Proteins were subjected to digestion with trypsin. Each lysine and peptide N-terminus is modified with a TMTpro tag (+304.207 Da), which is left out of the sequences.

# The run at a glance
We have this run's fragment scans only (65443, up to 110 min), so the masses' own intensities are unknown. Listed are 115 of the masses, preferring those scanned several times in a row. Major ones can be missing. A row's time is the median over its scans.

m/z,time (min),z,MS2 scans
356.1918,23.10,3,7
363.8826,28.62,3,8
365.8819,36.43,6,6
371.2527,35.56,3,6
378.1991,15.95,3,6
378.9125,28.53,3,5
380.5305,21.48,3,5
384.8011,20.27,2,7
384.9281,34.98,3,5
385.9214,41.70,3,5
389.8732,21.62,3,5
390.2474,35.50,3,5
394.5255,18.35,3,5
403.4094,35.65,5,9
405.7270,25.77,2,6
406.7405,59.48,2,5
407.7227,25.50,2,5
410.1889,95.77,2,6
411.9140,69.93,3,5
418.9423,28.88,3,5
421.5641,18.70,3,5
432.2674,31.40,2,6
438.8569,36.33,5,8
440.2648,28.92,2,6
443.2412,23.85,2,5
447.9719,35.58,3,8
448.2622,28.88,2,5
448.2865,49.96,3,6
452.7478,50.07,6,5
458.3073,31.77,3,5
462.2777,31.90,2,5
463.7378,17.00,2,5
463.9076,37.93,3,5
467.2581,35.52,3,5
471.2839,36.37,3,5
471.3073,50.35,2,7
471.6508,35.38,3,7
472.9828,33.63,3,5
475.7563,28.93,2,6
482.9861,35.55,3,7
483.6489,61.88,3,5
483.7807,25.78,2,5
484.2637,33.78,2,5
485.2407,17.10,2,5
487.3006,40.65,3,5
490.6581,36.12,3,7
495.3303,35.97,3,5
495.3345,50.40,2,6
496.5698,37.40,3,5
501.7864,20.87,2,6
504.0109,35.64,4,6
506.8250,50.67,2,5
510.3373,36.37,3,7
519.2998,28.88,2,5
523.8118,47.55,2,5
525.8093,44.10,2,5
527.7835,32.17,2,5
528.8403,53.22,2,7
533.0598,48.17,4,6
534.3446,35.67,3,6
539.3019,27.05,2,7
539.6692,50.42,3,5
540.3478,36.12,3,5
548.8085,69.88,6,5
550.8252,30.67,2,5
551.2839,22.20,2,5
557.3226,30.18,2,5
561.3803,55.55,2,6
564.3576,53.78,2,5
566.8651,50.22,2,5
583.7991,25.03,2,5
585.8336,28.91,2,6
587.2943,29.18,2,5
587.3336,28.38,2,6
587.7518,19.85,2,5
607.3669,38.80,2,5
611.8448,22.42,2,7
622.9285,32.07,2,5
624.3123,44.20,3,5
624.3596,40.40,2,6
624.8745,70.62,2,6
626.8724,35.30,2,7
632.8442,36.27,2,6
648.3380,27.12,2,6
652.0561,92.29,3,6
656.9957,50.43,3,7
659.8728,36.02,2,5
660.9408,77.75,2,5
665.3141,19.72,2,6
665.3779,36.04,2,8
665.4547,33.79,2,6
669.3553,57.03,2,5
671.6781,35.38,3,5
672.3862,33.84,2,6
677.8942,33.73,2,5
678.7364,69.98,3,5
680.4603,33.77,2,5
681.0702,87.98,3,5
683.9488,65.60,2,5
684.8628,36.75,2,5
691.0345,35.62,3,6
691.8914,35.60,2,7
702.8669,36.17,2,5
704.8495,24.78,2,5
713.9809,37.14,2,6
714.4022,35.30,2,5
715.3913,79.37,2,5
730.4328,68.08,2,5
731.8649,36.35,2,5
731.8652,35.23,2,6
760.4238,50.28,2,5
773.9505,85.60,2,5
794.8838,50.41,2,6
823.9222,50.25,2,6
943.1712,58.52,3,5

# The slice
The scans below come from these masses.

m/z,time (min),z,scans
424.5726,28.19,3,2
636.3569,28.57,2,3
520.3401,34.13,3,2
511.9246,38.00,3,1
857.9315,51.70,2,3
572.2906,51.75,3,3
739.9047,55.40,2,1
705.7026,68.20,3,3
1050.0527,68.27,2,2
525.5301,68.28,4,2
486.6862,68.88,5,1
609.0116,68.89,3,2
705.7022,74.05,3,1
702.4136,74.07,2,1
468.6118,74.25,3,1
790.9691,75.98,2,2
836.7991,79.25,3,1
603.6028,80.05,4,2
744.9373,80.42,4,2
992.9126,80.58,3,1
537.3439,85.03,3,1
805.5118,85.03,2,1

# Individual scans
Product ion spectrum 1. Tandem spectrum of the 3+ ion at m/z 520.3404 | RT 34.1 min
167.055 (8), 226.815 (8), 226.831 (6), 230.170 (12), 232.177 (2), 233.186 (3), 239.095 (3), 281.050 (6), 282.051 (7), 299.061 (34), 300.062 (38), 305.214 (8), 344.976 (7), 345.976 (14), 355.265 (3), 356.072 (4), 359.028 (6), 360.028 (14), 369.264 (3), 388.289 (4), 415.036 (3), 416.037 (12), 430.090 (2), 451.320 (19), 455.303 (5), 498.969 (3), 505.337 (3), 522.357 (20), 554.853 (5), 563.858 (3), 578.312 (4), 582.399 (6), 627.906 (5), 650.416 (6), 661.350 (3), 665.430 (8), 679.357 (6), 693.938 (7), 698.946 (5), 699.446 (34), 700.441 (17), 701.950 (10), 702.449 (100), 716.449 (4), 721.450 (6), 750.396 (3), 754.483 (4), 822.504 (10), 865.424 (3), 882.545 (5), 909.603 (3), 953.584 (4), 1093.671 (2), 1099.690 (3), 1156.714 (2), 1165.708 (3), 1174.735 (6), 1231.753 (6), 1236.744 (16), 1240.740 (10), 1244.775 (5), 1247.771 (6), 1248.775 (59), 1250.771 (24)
Fragment ions:
m/z 305.214: cleaved tag
m/z 369.264: b1 2+
m/z 451.320: y1
m/z 455.303: b3 2+
m/z 505.337: y2-NH3
m/z 522.357: y2
m/z 554.853: b6 2+
m/z 650.416: y4
m/z 721.450: y5
m/z 822.504: y6
m/z 909.603: b3
First choice: KTAGAAK [0.90]
Apparently also in the isolation window: ESGTADTAAK, charge 3, m/z 520.29; its peaks: b3 578.312, b4 679.357, b5 750.396, b6 865.424

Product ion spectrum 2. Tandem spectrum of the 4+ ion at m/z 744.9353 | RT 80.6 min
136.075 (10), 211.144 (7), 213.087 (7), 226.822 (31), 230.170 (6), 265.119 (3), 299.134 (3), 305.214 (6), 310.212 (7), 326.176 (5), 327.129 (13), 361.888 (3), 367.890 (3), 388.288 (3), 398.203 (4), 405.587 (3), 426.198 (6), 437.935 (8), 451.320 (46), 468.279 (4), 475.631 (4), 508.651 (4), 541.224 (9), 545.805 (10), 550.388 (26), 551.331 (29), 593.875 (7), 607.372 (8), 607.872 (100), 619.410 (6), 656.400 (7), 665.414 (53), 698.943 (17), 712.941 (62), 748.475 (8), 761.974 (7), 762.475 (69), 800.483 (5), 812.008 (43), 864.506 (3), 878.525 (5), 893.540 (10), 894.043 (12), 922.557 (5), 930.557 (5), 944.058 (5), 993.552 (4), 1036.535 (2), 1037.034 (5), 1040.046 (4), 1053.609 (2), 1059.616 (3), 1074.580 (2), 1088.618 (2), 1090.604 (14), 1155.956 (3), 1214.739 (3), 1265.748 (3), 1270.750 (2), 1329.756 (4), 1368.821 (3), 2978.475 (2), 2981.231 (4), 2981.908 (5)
Fragment ions:
m/z 136.075: Imm-Y
m/z 211.144: LP internal
m/z 213.087: PD internal
m/z 265.119: YT internal
m/z 305.214: cleaved tag
m/z 310.212: PIV internal
m/z 327.129: PDN internal
m/z 426.198: PDNV internal
m/z 451.320: y1
m/z 468.279: b1
m/z 541.224: PDNVD internal
m/z 545.805: y7 2+
m/z 550.388: y2
m/z 551.331: b4 2+
m/z 607.872: b5 2+
m/z 656.400: b6 2+
m/z 665.414: y3
m/z 712.941: b7 2+
m/z 762.475: b8 2+
m/z 812.008: b9 2+
m/z 878.525: y5
m/z 893.540: b10 2+
m/z 894.043: b10 2+ isotope
m/z 944.058: b11 2+
m/z 993.552: y6
m/z 1090.604: y7
m/z 1214.739: b5
First choice: YNSKLPIVVYTPDNVDVK [0.99]

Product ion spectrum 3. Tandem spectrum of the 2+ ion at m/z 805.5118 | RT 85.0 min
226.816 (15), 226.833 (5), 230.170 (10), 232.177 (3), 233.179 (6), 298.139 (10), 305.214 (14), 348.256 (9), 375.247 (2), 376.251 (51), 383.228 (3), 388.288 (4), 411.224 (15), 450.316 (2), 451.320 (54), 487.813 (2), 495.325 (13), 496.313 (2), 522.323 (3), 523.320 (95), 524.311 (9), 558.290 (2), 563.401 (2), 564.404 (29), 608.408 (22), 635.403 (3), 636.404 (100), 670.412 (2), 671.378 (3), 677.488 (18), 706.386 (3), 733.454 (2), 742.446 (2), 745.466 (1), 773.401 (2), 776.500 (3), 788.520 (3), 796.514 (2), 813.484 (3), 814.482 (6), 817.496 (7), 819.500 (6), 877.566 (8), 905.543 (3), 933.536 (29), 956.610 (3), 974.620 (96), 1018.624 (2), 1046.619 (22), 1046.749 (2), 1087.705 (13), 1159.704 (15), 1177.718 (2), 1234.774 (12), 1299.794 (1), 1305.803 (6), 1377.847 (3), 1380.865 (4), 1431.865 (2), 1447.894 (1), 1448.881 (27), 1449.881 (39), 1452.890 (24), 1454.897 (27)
Fragment ions:
m/z 298.139: PAE internal
m/z 305.214: cleaved tag
m/z 348.256: a1
m/z 376.251: b1
m/z 411.224: LPAE internal
m/z 451.320: y1
m/z 487.813: y6 2+
m/z 495.325: a2
m/z 523.320: b2
m/z 524.311: PAEII internal
m/z 564.404: y2
m/z 608.408: a3
m/z 636.404: b3
m/z 677.488: y3
m/z 733.454: b4
m/z 788.520: y4-H2O
m/z 796.514: precursor-H2O 2+
m/z 877.566: y5
m/z 905.543: a6
m/z 933.536: b6
m/z 956.610: y6-H2O
m/z 974.620: y6
m/z 1018.624: a7
m/z 1046.619: b7
m/z 1087.705: y7
m/z 1159.704: b8
m/z 1234.774: y8
First choice: AFLPAEIIK [0.99]

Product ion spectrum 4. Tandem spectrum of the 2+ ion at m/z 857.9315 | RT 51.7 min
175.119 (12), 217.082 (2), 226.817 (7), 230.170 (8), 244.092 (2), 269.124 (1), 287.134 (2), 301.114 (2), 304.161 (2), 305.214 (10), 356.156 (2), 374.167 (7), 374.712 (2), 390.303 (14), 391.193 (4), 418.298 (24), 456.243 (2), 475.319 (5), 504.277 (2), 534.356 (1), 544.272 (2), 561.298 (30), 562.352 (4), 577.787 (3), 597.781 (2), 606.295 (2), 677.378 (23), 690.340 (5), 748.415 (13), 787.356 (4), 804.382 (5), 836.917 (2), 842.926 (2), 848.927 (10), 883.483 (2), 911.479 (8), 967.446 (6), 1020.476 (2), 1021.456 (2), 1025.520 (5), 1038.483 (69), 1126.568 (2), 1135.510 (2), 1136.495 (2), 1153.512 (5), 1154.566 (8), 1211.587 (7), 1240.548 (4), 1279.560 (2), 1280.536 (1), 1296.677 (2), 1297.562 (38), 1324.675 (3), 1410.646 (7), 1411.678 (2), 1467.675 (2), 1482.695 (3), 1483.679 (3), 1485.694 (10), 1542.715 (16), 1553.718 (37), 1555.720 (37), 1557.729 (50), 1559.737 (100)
Fragment ions:
m/z 175.119: y1
m/z 217.082: SE internal
m/z 244.092: NQ(deam) internal
m/z 287.134: y2-NH3
m/z 301.114: NQ(deam)G internal
m/z 304.161: y2
m/z 305.214: cleaved tag
m/z 374.167: y3-NH3
m/z 390.303: a1
m/z 391.193: y3
m/z 418.298: b1
m/z 475.319: b2
m/z 504.277: y4
m/z 534.356: a3
m/z 544.272: y5-NH3
m/z 561.298: y5
m/z 562.352: b3
m/z 677.378: b4
m/z 690.340: y6
m/z 748.415: b5
m/z 787.356: y7-NH3
m/z 804.382: y7
m/z 848.927: precursor-H2O 2+
m/z 883.483: a6
m/z 911.479: b6
m/z 967.446: y8
m/z 1020.476: y9-H2O
m/z 1021.456: y9-NH3
m/z 1025.520: b7
m/z 1038.483: y9
m/z 1126.568: a8
m/z 1135.510: y10-H2O
m/z 1153.512: y10
m/z 1154.566: b8
m/z 1211.587: b9
m/z 1240.548: y11
m/z 1279.560: y12-H2O
m/z 1280.536: y12-NH3
m/z 1296.677: a10
m/z 1297.562: y12
m/z 1324.675: b10
First choice: IGSDAYNQ(deam)GLSER [0.99]

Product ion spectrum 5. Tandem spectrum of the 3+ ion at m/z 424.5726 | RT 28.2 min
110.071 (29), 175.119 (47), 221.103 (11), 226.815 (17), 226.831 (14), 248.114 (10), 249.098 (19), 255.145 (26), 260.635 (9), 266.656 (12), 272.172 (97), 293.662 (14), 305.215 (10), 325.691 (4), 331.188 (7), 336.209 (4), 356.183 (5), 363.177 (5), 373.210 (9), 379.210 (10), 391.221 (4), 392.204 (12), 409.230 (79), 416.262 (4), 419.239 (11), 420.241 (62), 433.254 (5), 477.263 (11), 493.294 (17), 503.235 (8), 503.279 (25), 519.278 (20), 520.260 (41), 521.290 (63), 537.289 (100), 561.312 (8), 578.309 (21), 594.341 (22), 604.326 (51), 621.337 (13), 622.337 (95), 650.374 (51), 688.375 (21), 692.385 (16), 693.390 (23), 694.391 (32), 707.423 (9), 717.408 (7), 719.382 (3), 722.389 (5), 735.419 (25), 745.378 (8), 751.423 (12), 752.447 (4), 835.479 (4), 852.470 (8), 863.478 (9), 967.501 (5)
Fragment ions:
m/z 110.071: Imm-H
m/z 175.119: y1
m/z 255.145: y2-NH3
m/z 260.635: y4-NH3 2+
m/z 272.172: y2
m/z 305.215: cleaved tag
m/z 325.691: y5 2+
m/z 363.177: QHP internal
m/z 379.210: LQH internal
m/z 391.221: y3-H2O
m/z 392.204: y3-NH3
m/z 409.230: y3
m/z 420.241: b1
m/z 493.294: a2
m/z 503.279: b2-H2O
m/z 519.278: y4-H2O
m/z 520.260: y4-NH3
m/z 521.290: b2
m/z 537.289: y4
m/z 594.341: a3
m/z 604.326: b3-H2O
m/z 622.337: b3
m/z 650.374: y5
m/z 707.423: a4
m/z 717.408: b4-H2O
m/z 735.419: b4
m/z 751.423: y6
m/z 835.479: a5
m/z 852.470: y7
m/z 863.478: b5
First choice: DTTLQHPR [0.99]

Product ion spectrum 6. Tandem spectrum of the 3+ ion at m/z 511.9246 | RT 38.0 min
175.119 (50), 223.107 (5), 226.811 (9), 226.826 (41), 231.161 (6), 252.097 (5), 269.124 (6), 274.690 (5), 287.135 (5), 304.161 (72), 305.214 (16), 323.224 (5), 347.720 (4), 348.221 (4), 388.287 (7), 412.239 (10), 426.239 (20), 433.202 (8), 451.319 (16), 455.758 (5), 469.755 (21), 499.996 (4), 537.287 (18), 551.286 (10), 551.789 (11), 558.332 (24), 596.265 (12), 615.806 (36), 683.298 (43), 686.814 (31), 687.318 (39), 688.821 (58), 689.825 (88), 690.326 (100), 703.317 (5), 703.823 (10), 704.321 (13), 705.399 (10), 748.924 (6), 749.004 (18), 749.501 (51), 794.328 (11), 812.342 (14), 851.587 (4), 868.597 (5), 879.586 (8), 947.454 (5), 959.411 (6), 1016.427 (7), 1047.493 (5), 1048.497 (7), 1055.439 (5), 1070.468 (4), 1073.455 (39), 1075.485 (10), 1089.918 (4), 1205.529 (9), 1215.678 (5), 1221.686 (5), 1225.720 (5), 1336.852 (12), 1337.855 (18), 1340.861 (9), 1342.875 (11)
Fragment ions:
m/z 175.119: y1
m/z 231.161: b1 2+
m/z 287.135: y2-NH3
m/z 304.161: y2
m/z 305.214: cleaved tag
m/z 426.239: b5 2+
m/z 433.202: y3
m/z 469.755: b6 2+
m/z 551.286: b7 2+
m/z 551.789: b7 2+ isotope
m/z 558.332: b3-NH3
m/z 596.265: y4
m/z 615.806: b8 2+
m/z 683.298: y5
m/z 705.399: b4-NH3
m/z 794.328: y6-H2O
m/z 812.342: y6
m/z 959.411: y7
m/z 1016.427: y8
m/z 1055.439: y9-H2O
m/z 1073.455: y9
First choice: RGGFESYQ(deam)ER [0.99]

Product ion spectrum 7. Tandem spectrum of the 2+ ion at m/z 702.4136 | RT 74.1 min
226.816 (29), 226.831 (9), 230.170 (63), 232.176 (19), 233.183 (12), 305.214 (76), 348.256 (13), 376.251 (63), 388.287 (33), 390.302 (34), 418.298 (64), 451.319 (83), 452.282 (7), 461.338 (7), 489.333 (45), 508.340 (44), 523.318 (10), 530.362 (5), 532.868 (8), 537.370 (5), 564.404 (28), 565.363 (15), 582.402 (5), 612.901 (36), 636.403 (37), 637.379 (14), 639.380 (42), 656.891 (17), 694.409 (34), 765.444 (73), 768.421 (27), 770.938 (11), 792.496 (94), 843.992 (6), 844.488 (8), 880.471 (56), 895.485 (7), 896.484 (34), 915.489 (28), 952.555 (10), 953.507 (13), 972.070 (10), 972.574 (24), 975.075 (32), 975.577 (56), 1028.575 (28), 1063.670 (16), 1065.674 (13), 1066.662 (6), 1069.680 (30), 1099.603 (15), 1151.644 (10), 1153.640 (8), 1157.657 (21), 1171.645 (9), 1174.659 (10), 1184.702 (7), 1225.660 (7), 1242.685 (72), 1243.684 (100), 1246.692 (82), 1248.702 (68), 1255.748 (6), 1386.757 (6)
Fragment ions:
m/z 305.214: cleaved tag
m/z 348.256: a1
m/z 376.251: b1
m/z 451.319: y1
m/z 461.338: a2
m/z 489.333: b2
m/z 508.340: y2
m/z 636.403: b3
m/z 639.380: y3
m/z 765.444: b4
m/z 768.421: y4
m/z 896.484: b5
m/z 915.489: y5
m/z 953.507: b6
m/z 1028.575: y6
First choice: ALFEMGK [0.99]

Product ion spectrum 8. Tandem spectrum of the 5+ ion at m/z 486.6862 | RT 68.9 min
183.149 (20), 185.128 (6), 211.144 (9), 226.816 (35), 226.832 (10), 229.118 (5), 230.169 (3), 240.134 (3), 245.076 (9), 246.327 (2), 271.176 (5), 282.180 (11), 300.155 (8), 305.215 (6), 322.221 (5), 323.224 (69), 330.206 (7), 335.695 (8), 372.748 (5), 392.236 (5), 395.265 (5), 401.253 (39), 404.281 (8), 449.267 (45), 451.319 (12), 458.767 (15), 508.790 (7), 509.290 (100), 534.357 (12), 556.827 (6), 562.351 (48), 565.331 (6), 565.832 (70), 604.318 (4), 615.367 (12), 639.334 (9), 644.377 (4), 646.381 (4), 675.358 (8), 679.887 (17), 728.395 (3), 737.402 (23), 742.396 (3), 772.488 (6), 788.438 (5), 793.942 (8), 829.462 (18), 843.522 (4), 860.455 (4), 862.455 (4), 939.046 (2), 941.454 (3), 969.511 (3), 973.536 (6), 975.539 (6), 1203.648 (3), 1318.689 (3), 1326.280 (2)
Fragment ions:
m/z 183.149: LP-CO internal
m/z 185.128: IA internal
m/z 211.144: LP internal
m/z 229.118: LD internal
m/z 245.076: DE internal
m/z 282.180: PIA internal
m/z 300.155: ALD internal
m/z 305.215: cleaved tag
m/z 395.265: LPIA internal
m/z 401.253: y4 2+
m/z 449.267: b2
m/z 458.767: y5 2+
m/z 509.290: y6 2+
m/z 534.357: a3
m/z 556.827: y7-H2O 2+
m/z 562.351: b3
m/z 565.832: y7 2+
m/z 615.367: y8 2+
m/z 639.334: PIALDE internal
m/z 679.887: y9 2+
m/z 728.395: y10-H2O 2+
m/z 737.402: y10 2+
m/z 772.488: b5
m/z 793.942: y11 2+
m/z 829.462: y12 2+
m/z 843.522: b6
First choice: GSLPIALDEVITDGHKR [0.99]

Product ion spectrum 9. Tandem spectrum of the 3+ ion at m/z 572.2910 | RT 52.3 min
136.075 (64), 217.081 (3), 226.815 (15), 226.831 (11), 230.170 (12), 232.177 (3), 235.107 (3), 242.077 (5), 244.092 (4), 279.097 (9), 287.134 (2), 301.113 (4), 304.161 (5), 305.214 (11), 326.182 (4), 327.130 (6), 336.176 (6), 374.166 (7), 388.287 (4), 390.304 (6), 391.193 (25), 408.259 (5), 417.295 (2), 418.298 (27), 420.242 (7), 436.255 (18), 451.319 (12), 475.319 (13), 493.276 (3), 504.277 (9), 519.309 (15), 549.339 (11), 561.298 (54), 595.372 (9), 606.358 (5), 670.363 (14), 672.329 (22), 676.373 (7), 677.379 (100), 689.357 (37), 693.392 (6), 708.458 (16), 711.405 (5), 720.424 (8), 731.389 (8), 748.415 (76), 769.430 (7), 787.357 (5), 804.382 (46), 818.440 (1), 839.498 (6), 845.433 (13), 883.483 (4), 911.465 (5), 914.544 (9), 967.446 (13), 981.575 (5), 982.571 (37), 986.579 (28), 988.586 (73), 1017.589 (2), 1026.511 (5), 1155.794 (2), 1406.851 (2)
Same neutral mass as scan 4, at another charge. A modification may sit on another residue here, which would move the fragments between the two sites. The peaks in common include that scan's b4, b5, y2, y3, y4, y5, y7 and y8.
Fragment ions:
m/z 136.075: Imm-Y
m/z 217.081: SE internal
m/z 235.107: AY internal
m/z 244.092: N(deam)Q internal
m/z 279.097: YN(deam) internal
m/z 287.134: y2-NH3
m/z 301.113: N(deam)QG internal
m/z 304.161: y2
m/z 305.214: cleaved tag
m/z 336.176: y6-H2O 2+
m/z 374.166: y3-NH3
m/z 390.304: a1
m/z 391.193: y3
m/z 418.298: b1
m/z 475.319: b2
m/z 504.277: y4
m/z 561.298: y5
m/z 672.329: y6-NH3
m/z 677.379: b4
m/z 689.357: y6
m/z 720.424: a5
m/z 748.415: b5
m/z 787.357: y7-NH3
m/z 804.382: y7
m/z 967.446: y8
m/z 1026.511: b7
First choice: IGSDAYN(deam)QGLSER [0.99]

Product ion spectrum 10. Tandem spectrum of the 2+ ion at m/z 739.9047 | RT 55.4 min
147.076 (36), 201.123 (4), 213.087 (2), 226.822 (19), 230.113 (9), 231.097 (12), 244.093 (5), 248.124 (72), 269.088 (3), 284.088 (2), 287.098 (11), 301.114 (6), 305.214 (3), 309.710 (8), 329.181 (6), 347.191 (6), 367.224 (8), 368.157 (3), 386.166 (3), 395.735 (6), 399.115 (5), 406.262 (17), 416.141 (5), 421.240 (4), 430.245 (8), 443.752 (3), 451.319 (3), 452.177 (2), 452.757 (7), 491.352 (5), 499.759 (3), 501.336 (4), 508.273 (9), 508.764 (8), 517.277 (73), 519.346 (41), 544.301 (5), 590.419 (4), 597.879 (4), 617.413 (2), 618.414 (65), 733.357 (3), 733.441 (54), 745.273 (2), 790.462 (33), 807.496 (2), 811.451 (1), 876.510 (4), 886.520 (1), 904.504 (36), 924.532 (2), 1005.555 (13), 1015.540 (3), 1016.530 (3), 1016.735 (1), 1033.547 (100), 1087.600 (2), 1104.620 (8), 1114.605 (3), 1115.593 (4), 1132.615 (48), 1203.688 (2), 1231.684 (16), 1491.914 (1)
Fragment ions:
m/z 147.076: y1
m/z 201.123: VT internal
m/z 230.113: y2-H2O
m/z 231.097: y2-NH3
m/z 244.093: NE internal
m/z 248.124: y2
m/z 287.098: N(deam)GN internal
m/z 301.114: GNE internal
m/z 305.214: cleaved tag
m/z 329.181: y3-H2O
m/z 347.191: y3
m/z 386.166: VN(deam)GN internal
m/z 406.262: b1
m/z 416.141: N(deam)GNE internal
m/z 491.352: a2
m/z 501.336: b2-H2O
m/z 519.346: b2
m/z 590.419: a3
m/z 618.414: b3
m/z 733.441: b4
m/z 790.462: b5
m/z 876.510: a6
m/z 904.504: b6
m/z 1005.555: a7
m/z 1015.540: b7-H2O
m/z 1016.530: b7-NH3
m/z 1033.547: b7
m/z 1104.620: a8
m/z 1114.605: b8-H2O
m/z 1115.593: b8-NH3
m/z 1132.615: b8
m/z 1203.688: a9
m/z 1231.684: b9
First choice: TIVN(deam)GNEVVTQ [0.99]

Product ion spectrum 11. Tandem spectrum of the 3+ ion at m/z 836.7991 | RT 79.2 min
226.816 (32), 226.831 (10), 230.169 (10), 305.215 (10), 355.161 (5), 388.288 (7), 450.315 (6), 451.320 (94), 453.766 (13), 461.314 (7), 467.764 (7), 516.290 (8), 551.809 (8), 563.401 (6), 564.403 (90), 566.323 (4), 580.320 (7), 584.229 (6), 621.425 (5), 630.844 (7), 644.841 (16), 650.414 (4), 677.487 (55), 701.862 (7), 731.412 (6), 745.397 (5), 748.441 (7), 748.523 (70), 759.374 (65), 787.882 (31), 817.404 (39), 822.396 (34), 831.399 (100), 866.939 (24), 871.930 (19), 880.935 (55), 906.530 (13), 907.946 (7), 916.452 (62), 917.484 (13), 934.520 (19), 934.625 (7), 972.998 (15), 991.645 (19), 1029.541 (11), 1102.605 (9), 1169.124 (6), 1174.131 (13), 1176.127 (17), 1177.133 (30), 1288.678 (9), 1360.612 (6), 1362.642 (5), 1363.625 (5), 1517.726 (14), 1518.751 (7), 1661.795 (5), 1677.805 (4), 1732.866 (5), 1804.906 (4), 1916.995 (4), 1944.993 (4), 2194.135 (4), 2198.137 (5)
Fragment ions:
m/z 305.215: cleaved tag
m/z 355.161: PAGE internal
m/z 451.320: y1
m/z 461.314: b1
m/z 467.764: b4 2+
m/z 516.290: b5 2+
m/z 551.809: b6 2+
m/z 564.403: y2
m/z 580.320: b7 2+
m/z 584.229: PAGEND internal
m/z 644.841: b8 2+
m/z 677.487: y3
m/z 701.862: b9 2+
m/z 731.412: b3-NH3
m/z 748.441: b3
m/z 748.523: y4
m/z 759.374: b10 2+
m/z 787.882: b11 2+
m/z 822.396: b12-H2O 2+
m/z 831.399: b12 2+
m/z 871.930: b13-H2O 2+
m/z 880.935: b13 2+
m/z 906.530: a4
m/z 907.946: b14-NH3 2+
m/z 916.452: b14 2+
m/z 934.520: b4
m/z 934.625: y6
m/z 972.998: b15 2+
m/z 991.645: y7
m/z 1029.541: b16 2+
m/z 1102.605: b6
m/z 1288.678: b8
m/z 1661.795: b12
m/z 1916.995: a15
m/z 1944.993: b15
First choice: RWTWPAGENDGSVALLK [0.99]

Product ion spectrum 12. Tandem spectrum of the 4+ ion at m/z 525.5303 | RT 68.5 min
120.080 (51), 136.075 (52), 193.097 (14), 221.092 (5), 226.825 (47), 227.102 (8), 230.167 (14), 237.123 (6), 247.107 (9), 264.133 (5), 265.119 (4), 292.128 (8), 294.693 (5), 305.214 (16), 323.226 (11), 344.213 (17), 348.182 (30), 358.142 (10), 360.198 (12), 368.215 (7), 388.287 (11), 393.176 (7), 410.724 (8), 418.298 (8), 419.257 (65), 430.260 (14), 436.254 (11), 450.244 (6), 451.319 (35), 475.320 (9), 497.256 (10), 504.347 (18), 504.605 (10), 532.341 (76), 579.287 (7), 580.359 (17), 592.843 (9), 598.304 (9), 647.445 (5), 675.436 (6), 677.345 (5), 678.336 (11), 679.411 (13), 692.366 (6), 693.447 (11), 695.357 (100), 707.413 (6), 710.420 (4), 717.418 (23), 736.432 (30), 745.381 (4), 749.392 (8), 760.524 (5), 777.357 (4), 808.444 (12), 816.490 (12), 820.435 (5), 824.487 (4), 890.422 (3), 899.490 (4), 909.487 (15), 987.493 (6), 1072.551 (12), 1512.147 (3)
Fragment ions:
m/z 120.080: Imm-F
m/z 136.075: Imm-Y
m/z 193.097: GY-CO internal
m/z 221.092: GY internal
m/z 237.123: YT-CO internal
m/z 247.107: YT-H2O internal
m/z 264.133: YQ-CO internal
m/z 265.119: YT internal
m/z 292.128: YQ internal
m/z 305.214: cleaved tag
m/z 348.182: y6 2+
m/z 360.198: y3
m/z 393.176: QYT internal
m/z 419.257: b1
m/z 497.256: y4
m/z 504.347: a2
m/z 532.341: b2
m/z 598.304: y5
m/z 677.345: y6-H2O
m/z 678.336: y6-NH3
m/z 679.411: b3
m/z 695.357: y6
m/z 736.432: b4
m/z 808.444: y7
m/z 899.490: b5
m/z 909.487: y8
m/z 1072.551: y9
First choice: NIFGYQYTIPTHQGR [0.99]

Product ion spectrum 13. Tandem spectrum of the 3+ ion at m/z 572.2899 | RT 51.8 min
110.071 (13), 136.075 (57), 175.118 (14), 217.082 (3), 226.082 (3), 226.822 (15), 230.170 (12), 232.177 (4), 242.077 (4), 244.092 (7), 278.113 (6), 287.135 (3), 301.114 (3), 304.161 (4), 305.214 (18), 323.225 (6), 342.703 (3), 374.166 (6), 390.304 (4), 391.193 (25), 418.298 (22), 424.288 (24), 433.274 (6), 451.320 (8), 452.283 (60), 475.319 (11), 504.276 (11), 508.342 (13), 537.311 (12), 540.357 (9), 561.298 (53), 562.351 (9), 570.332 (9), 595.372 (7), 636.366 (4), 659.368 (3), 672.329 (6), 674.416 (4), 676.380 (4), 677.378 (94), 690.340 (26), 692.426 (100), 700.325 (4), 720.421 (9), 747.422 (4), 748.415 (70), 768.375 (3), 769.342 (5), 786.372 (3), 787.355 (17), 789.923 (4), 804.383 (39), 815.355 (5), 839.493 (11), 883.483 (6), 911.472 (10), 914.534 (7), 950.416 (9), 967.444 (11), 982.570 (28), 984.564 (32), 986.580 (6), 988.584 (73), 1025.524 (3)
The same neutral mass as scan 4, at another charge and at about the same time. The peaks in common include scan 4's y1, y2, y3, y4, y5, y6, y7 and y8.
Fragment ions:
m/z 136.075: Imm-Y
m/z 175.118: y1
m/z 217.082: SE internal
m/z 244.092: NQ(deam) internal
m/z 278.113: YN internal
m/z 287.135: y2-NH3
m/z 301.114: NQ(deam)G internal
m/z 304.161: y2
m/z 305.214: cleaved tag
m/z 374.166: y3-NH3
m/z 390.304: a1
m/z 391.193: y3
m/z 418.298: b1
m/z 475.319: b2
m/z 504.276: y4
m/z 561.298: y5
m/z 562.351: b3
m/z 659.368: b4-H2O
m/z 672.329: y6-H2O
m/z 677.378: b4
m/z 690.340: y6
m/z 720.421: a5
m/z 748.415: b5
m/z 786.372: y7-H2O
m/z 787.355: y7-NH3
m/z 804.383: y7
m/z 883.483: a6
m/z 911.472: b6
m/z 950.416: y8-NH3
m/z 967.444: y8
m/z 1025.524: b7
First choice: IGSDAYNQ(deam)GLSER [0.99]

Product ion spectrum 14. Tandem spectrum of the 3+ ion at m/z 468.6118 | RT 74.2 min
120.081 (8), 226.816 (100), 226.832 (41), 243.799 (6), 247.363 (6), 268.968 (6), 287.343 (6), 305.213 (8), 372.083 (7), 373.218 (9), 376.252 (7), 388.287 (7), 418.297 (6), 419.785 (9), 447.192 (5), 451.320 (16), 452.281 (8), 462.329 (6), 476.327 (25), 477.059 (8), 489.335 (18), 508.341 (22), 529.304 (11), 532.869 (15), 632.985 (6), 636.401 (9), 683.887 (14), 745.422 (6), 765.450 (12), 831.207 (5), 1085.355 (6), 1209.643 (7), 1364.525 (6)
The same neutral mass as scan 7, at another charge and at about the same time. Shared peaks include scan 7's b1, b2, b3, b4, y1 and y2.
Fragment ions:
m/z 120.081: Imm-F
m/z 305.213: cleaved tag
m/z 376.252: b1
m/z 451.320: y1
m/z 489.335: b2
m/z 508.341: y2
m/z 636.401: b3
m/z 765.450: b4
First choice: ALFEMGK [0.99]

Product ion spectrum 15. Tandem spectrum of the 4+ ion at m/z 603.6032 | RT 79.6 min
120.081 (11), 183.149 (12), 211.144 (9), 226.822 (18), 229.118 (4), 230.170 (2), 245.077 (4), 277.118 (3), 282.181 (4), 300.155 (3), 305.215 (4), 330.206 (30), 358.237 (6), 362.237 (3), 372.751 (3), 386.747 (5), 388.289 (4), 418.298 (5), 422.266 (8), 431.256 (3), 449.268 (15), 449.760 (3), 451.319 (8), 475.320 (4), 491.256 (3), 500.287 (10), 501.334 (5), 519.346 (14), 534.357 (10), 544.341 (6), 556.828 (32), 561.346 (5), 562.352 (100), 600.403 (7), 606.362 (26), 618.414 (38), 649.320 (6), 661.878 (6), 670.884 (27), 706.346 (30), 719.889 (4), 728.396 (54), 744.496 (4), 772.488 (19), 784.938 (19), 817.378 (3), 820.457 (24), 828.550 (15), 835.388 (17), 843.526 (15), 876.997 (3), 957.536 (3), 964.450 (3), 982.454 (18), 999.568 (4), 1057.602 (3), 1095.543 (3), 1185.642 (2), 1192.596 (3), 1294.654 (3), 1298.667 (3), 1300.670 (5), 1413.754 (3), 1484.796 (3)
Relative to scan 8, the neutral mass is about 18.01 Da lighter. Recurring here: that scan's b2, b3, b5 and b6. Shifted by that mass, divided by the ion's charge: that scan's y5 2+ to 449.760, y6 2+ to 500.287, y7 2+ to 556.828, y8 2+ to 606.362, y9 2+ to 670.884.
Fragment ions:
m/z 183.149: LP-CO internal
m/z 211.144: LP internal
m/z 229.118: LD internal
m/z 245.077: DE internal
m/z 282.181: PIA internal
m/z 300.155: ALD internal
m/z 305.215: cleaved tag
m/z 362.237: b1
m/z 431.256: b2-H2O
m/z 449.268: b2
m/z 449.760: y5 2+
m/z 500.287: y6 2+
m/z 534.357: a3
m/z 544.341: b3-H2O
m/z 556.828: y7 2+
m/z 562.352: b3
m/z 606.362: y8 2+
m/z 661.878: y9-H2O 2+
m/z 670.884: y9 2+
m/z 719.889: y10-NH3 2+
m/z 728.396: y10 2+
m/z 744.496: a5
m/z 772.488: b5
m/z 784.938: y11 2+
m/z 820.457: y12 2+
m/z 843.526: b6
m/z 876.997: y13 2+
m/z 999.568: y6
First choice: GSLPIALDEVITD(-h2o)GHKR [0.75]; GSLPIALDEVIT(-h2o)DGHKR [0.10]
These differ only in where the modification sits.

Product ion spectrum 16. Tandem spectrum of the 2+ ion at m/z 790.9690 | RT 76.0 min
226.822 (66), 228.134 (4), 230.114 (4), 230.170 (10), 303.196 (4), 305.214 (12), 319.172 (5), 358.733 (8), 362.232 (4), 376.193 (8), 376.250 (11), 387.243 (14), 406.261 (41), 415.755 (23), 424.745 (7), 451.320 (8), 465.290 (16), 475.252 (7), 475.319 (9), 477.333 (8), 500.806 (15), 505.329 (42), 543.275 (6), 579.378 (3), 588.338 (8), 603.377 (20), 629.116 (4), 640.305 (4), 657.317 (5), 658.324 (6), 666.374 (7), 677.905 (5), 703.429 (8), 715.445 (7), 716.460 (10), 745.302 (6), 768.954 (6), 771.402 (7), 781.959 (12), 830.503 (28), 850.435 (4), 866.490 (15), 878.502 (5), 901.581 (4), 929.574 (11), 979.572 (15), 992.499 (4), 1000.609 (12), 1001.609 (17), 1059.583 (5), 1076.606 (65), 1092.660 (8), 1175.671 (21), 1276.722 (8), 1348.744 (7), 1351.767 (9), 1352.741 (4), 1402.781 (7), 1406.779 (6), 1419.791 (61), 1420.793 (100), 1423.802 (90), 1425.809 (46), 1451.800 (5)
Fragment ions: nothing assigned
First choice: unknown

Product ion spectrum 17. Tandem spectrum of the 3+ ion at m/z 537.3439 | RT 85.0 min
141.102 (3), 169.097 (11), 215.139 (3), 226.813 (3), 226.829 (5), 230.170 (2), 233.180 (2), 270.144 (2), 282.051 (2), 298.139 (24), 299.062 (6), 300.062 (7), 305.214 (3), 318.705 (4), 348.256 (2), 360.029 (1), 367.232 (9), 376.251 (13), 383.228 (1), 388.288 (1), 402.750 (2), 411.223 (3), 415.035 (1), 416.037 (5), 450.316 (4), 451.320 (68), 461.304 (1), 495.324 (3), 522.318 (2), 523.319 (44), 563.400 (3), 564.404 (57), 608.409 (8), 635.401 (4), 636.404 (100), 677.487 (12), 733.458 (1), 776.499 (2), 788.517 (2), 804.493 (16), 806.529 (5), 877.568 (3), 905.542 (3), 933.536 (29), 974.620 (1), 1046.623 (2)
Same neutral mass as scan 3, at another charge and at about the same time. The peaks in common include that scan's b4, b6, b7, y1, y2, y3, y5 and y6.
Fragment ions:
m/z 141.102: PA-CO internal
m/z 169.097: PA internal
m/z 298.139: PAE internal
m/z 305.214: cleaved tag
m/z 348.256: a1
m/z 376.251: b1
m/z 411.223: LPAE internal
m/z 451.320: y1
m/z 495.324: a2
m/z 523.319: b2
m/z 564.404: y2
m/z 608.409: a3
m/z 636.404: b3
m/z 677.487: y3
m/z 733.458: b4
m/z 776.499: a5
m/z 788.517: y4-H2O
m/z 804.493: b5
m/z 806.529: y4
m/z 877.568: y5
m/z 905.542: a6
m/z 933.536: b6
m/z 974.620: y6
m/z 1046.623: b7
First choice: AFLPAEIIK [0.99]

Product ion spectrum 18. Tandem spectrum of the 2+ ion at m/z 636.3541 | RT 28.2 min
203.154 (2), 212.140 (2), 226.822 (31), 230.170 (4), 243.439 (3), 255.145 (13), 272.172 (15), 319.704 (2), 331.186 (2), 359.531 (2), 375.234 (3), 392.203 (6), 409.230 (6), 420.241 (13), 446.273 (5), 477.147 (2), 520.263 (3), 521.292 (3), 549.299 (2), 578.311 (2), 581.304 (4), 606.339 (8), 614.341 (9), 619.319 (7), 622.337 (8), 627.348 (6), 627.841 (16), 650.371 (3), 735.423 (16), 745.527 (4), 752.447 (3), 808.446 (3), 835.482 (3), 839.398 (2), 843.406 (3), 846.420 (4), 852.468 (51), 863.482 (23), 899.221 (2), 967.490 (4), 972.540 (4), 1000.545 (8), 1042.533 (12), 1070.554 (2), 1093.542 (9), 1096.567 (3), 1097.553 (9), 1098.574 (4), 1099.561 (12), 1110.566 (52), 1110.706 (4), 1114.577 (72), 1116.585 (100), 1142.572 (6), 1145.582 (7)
Same neutral mass as scan 5, at another charge and at about the same time. Recurring here: that scan's b2, b3, b4, b5, y2, y3, y5 and y7.
Fragment ions:
m/z 255.145: y2-NH3
m/z 272.172: y2
m/z 392.203: y3-NH3
m/z 409.230: y3
m/z 420.241: b1
m/z 520.263: y4-NH3
m/z 521.292: b2
m/z 549.299: b7 2+
m/z 622.337: b3
m/z 627.348: precursor-H2O 2+
m/z 627.841: precursor-NH3 2+
m/z 650.371: y5
m/z 735.423: b4
m/z 835.482: a5
m/z 852.468: y7
m/z 863.482: b5
m/z 972.540: a6
m/z 1000.545: b6
First choice: DTTLQHPR [0.99]

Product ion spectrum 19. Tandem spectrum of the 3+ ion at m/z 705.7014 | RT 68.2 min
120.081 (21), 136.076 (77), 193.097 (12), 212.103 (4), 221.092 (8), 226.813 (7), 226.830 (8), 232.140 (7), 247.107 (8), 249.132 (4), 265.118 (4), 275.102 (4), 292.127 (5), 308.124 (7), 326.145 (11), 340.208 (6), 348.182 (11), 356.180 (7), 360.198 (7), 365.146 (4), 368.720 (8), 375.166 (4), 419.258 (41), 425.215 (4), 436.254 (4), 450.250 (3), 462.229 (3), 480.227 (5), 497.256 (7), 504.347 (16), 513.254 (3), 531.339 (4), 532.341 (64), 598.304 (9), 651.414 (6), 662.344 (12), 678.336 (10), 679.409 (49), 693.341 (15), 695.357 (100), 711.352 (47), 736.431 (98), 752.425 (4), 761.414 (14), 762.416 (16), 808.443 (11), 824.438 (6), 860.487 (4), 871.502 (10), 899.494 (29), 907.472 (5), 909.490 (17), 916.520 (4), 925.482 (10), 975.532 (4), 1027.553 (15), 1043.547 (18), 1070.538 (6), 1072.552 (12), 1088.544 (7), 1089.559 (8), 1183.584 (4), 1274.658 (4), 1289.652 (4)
Relative to scan 12, the neutral mass is about 15.99 Da heavier. Shared peaks include that scan's b1, b2, b3, b4, b5, y3, y4 and y5. Shifted by that mass, divided by the ion's charge: scan 12's y6 to 711.352, y6 2+ to 356.180, y7 to 824.438, y8 to 925.482, y9 to 1088.544.
Fragment ions:
m/z 120.081: Imm-F
m/z 136.076: Imm-Y
m/z 193.097: GY-CO internal
m/z 221.092: GY internal
m/z 232.140: y2
m/z 247.107: YT-H2O internal
m/z 249.132: y4 2+
m/z 265.118: YT internal
m/z 292.127: YQ internal
m/z 356.180: y6 2+
m/z 360.198: y3
m/z 419.258: b1
m/z 480.227: y4-NH3
m/z 497.256: y4
m/z 504.347: a2
m/z 532.341: b2
m/z 598.304: y5
m/z 651.414: a3
m/z 679.409: b3
m/z 693.341: y6-H2O
m/z 711.352: y6
m/z 736.431: b4
m/z 824.438: y7
m/z 871.502: a5
m/z 899.494: b5
m/z 907.472: y8-H2O
m/z 925.482: y8
m/z 1027.553: b6
m/z 1070.538: y9-H2O
m/z 1088.544: y9
First choice: NIFGYQYTIP(ox)THQGR [0.65]

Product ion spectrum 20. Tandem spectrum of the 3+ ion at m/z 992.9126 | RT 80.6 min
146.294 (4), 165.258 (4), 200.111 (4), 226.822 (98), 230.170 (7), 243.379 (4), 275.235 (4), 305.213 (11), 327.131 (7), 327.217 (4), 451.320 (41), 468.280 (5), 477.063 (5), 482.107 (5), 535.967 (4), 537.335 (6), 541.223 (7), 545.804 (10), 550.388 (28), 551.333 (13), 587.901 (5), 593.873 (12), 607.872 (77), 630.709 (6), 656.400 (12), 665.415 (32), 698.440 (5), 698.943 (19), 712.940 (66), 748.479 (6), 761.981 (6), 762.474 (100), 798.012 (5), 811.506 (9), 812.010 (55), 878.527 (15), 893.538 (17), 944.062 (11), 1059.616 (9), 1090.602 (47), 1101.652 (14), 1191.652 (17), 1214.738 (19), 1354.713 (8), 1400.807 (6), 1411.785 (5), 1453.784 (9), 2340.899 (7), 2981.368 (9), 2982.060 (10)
Same neutral mass as scan 2, in a different charge state and at about the same time. Shared peaks include scan 2's b10 2+, b11 2+, y1, y2, y3, y5, y7 and y7 2+.
Fragment ions:
m/z 305.213: cleaved tag
m/z 327.131: PDN internal
m/z 451.320: y1
m/z 468.280: b1
m/z 541.223: PDNVD internal
m/z 545.804: y7 2+
m/z 550.388: y2
m/z 551.333: b4 2+
m/z 607.872: b5 2+
m/z 656.400: b6 2+
m/z 665.415: y3
m/z 712.940: b7 2+
m/z 762.474: b8 2+
m/z 812.010: b9 2+
m/z 878.527: y5
m/z 893.538: b10 2+
m/z 944.062: b11 2+
m/z 1090.602: y7
m/z 1101.652: b4
m/z 1191.652: y8
m/z 1214.738: b5
m/z 1354.713: y9
m/z 1453.784: y10
First choice: YNSKLPIVVYTPDNVDVK [0.99]

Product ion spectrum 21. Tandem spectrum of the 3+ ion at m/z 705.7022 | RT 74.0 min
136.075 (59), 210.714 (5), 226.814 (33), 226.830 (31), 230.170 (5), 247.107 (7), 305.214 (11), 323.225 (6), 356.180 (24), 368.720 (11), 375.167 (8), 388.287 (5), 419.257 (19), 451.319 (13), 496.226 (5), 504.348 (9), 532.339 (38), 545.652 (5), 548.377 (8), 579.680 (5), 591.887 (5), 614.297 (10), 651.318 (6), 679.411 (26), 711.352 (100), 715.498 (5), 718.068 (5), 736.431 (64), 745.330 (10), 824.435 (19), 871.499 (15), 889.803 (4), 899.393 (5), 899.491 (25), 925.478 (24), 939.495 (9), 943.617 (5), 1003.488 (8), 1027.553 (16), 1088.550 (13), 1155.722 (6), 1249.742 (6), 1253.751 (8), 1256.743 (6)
Relative to scan 12, this peptide measures about 15.99 Da heavier. Shared peaks include that scan's b1, b2, b3, b4 and b5. Shifted by that mass, divided by the ion's charge: that scan's y5 to 614.297, y6 to 711.352, y6 2+ to 356.180, y7 to 824.435, y8 to 925.478.
Fragment ions:
m/z 136.075: Imm-Y
m/z 305.214: cleaved tag
m/z 356.180: y6 2+
m/z 419.257: b1
m/z 496.226: y4-NH3
m/z 504.348: a2
m/z 532.339: b2
m/z 614.297: y5
m/z 679.411: b3
m/z 711.352: y6
m/z 736.431: b4
m/z 824.435: y7
m/z 871.499: a5
m/z 899.491: b5
m/z 925.478: y8
m/z 1027.553: b6
m/z 1088.550: y9
First choice: NIFGYQYTIPTH(ox)QGR [0.70]

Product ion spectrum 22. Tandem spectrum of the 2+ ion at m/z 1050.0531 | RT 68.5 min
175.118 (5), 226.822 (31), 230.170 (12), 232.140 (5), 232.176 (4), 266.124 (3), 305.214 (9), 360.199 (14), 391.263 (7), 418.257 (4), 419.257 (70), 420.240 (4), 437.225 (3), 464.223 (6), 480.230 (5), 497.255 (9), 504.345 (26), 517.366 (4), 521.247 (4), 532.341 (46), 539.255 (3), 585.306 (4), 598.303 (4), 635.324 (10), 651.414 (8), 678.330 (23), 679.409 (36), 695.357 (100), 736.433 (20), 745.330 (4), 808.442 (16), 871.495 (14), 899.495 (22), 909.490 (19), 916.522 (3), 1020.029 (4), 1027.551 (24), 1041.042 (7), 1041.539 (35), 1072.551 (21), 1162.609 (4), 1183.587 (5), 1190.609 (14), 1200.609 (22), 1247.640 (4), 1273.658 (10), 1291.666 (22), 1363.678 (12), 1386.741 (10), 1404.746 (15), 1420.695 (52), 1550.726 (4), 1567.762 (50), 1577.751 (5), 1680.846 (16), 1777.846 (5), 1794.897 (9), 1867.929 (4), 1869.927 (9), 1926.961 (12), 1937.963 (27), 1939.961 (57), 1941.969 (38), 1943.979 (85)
The same neutral mass as scan 12, in a different charge state and at about the same time. Recurring here: that scan's b5, y3, y4, y5, y6, y7, y8 and y9.
Fragment ions:
m/z 175.118: y1
m/z 232.140: y2
m/z 266.124: HQ internal
m/z 305.214: cleaved tag
m/z 360.199: y3
m/z 391.263: a1
m/z 419.257: b1
m/z 464.223: PTHQ internal
m/z 480.230: y4-NH3
m/z 497.255: y4
m/z 504.345: a2
m/z 521.247: PTHQG internal
m/z 532.341: b2
m/z 598.303: y5
m/z 651.414: a3
m/z 678.330: y6-NH3
m/z 679.409: b3
m/z 695.357: y6
m/z 736.433: b4
m/z 808.442: y7
m/z 871.495: a5
m/z 899.495: b5
m/z 909.490: y8
m/z 1027.551: b6
m/z 1041.042: precursor-H2O 2+
m/z 1041.539: precursor-NH3 2+
m/z 1072.551: y9
m/z 1183.587: y10-NH3
m/z 1190.609: b7
m/z 1200.609: y10
m/z 1273.658: b8-H2O
m/z 1291.666: b8
m/z 1363.678: y11
m/z 1386.741: b9-H2O
m/z 1404.746: b9
m/z 1420.695: y12
m/z 1550.726: y13-NH3
m/z 1567.762: y13
m/z 1680.846: y14
First choice: NIFGYQYTIPTHQGR [0.99]

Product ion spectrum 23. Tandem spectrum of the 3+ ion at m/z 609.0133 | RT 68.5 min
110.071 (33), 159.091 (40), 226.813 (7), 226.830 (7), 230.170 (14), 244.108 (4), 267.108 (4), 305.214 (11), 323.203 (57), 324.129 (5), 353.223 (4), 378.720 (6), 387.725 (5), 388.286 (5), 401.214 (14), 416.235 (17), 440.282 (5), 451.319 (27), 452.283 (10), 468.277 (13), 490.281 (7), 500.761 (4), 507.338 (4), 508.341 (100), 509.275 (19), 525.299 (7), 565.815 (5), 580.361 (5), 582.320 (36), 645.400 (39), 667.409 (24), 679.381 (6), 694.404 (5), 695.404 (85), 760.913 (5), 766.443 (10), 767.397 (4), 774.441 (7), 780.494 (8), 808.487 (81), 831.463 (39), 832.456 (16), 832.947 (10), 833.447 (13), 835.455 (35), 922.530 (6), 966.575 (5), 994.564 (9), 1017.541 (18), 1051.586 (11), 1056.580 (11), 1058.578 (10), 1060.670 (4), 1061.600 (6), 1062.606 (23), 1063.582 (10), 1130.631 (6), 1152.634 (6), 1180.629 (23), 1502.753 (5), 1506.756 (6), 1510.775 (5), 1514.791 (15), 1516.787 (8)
Fragment ions:
m/z 110.071: Imm-H
m/z 159.091: Imm-W
m/z 244.108: WG internal
m/z 267.108: EH internal
m/z 305.214: cleaved tag
m/z 323.203: y3 2+
m/z 324.129: GEH internal
m/z 378.720: y4-H2O 2+
m/z 387.725: y4 2+
m/z 416.235: y5 2+
m/z 440.282: a1
m/z 451.319: y1
m/z 468.277: b1
m/z 500.761: y6-NH3 2+
m/z 508.341: y2
m/z 509.275: y6 2+
m/z 525.299: b2
m/z 565.815: y7 2+
m/z 582.320: b3
m/z 645.400: y3
m/z 667.409: a4
m/z 679.381: y10 2+
m/z 695.404: b4
m/z 774.441: y4
m/z 780.494: a5
m/z 808.487: b5
m/z 831.463: y5
m/z 966.575: a6
m/z 994.564: b6
m/z 1017.541: y6
m/z 1051.586: b7
m/z 1130.631: y7
m/z 1152.634: a8
m/z 1180.629: b8
First choice: YGGLLWGEHGK [0.99]

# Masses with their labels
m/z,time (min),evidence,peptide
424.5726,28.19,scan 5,DTTLQHPR
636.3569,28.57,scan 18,DTTLQHPR
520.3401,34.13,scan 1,KTAGAAK
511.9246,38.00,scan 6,RGGFESYQ(deam)ER
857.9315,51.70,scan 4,IGSDAYNQ(deam)GLSER
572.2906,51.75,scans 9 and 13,IGSDAYNQ(deam)GLSER
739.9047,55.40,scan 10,TIVN(deam)GNEVVTQ
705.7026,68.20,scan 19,NIFGYQYTIP(ox)THQGR (uncertain)
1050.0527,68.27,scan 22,NIFGYQYTIPTHQGR
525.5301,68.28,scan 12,NIFGYQYTIPTHQGR
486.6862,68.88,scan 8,GSLPIALDEVITDGHKR
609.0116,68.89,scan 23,YGGLLWGEHGK
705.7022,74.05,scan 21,NIFGYQYTIPTH(ox)QGR (uncertain)
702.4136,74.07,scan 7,ALFEMGK
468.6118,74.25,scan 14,ALFEMGK
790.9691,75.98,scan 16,unassigned
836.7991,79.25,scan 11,RWTWPAGENDGSVALLK
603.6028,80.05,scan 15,GSLPIALDEVITD(-h2o)GHKR (site uncertain)
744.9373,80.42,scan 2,YNSKLPIVVYTPDNVDVK
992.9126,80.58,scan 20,YNSKLPIVVYTPDNVDVK
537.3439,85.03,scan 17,AFLPAEIIK
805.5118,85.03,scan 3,AFLPAEIIK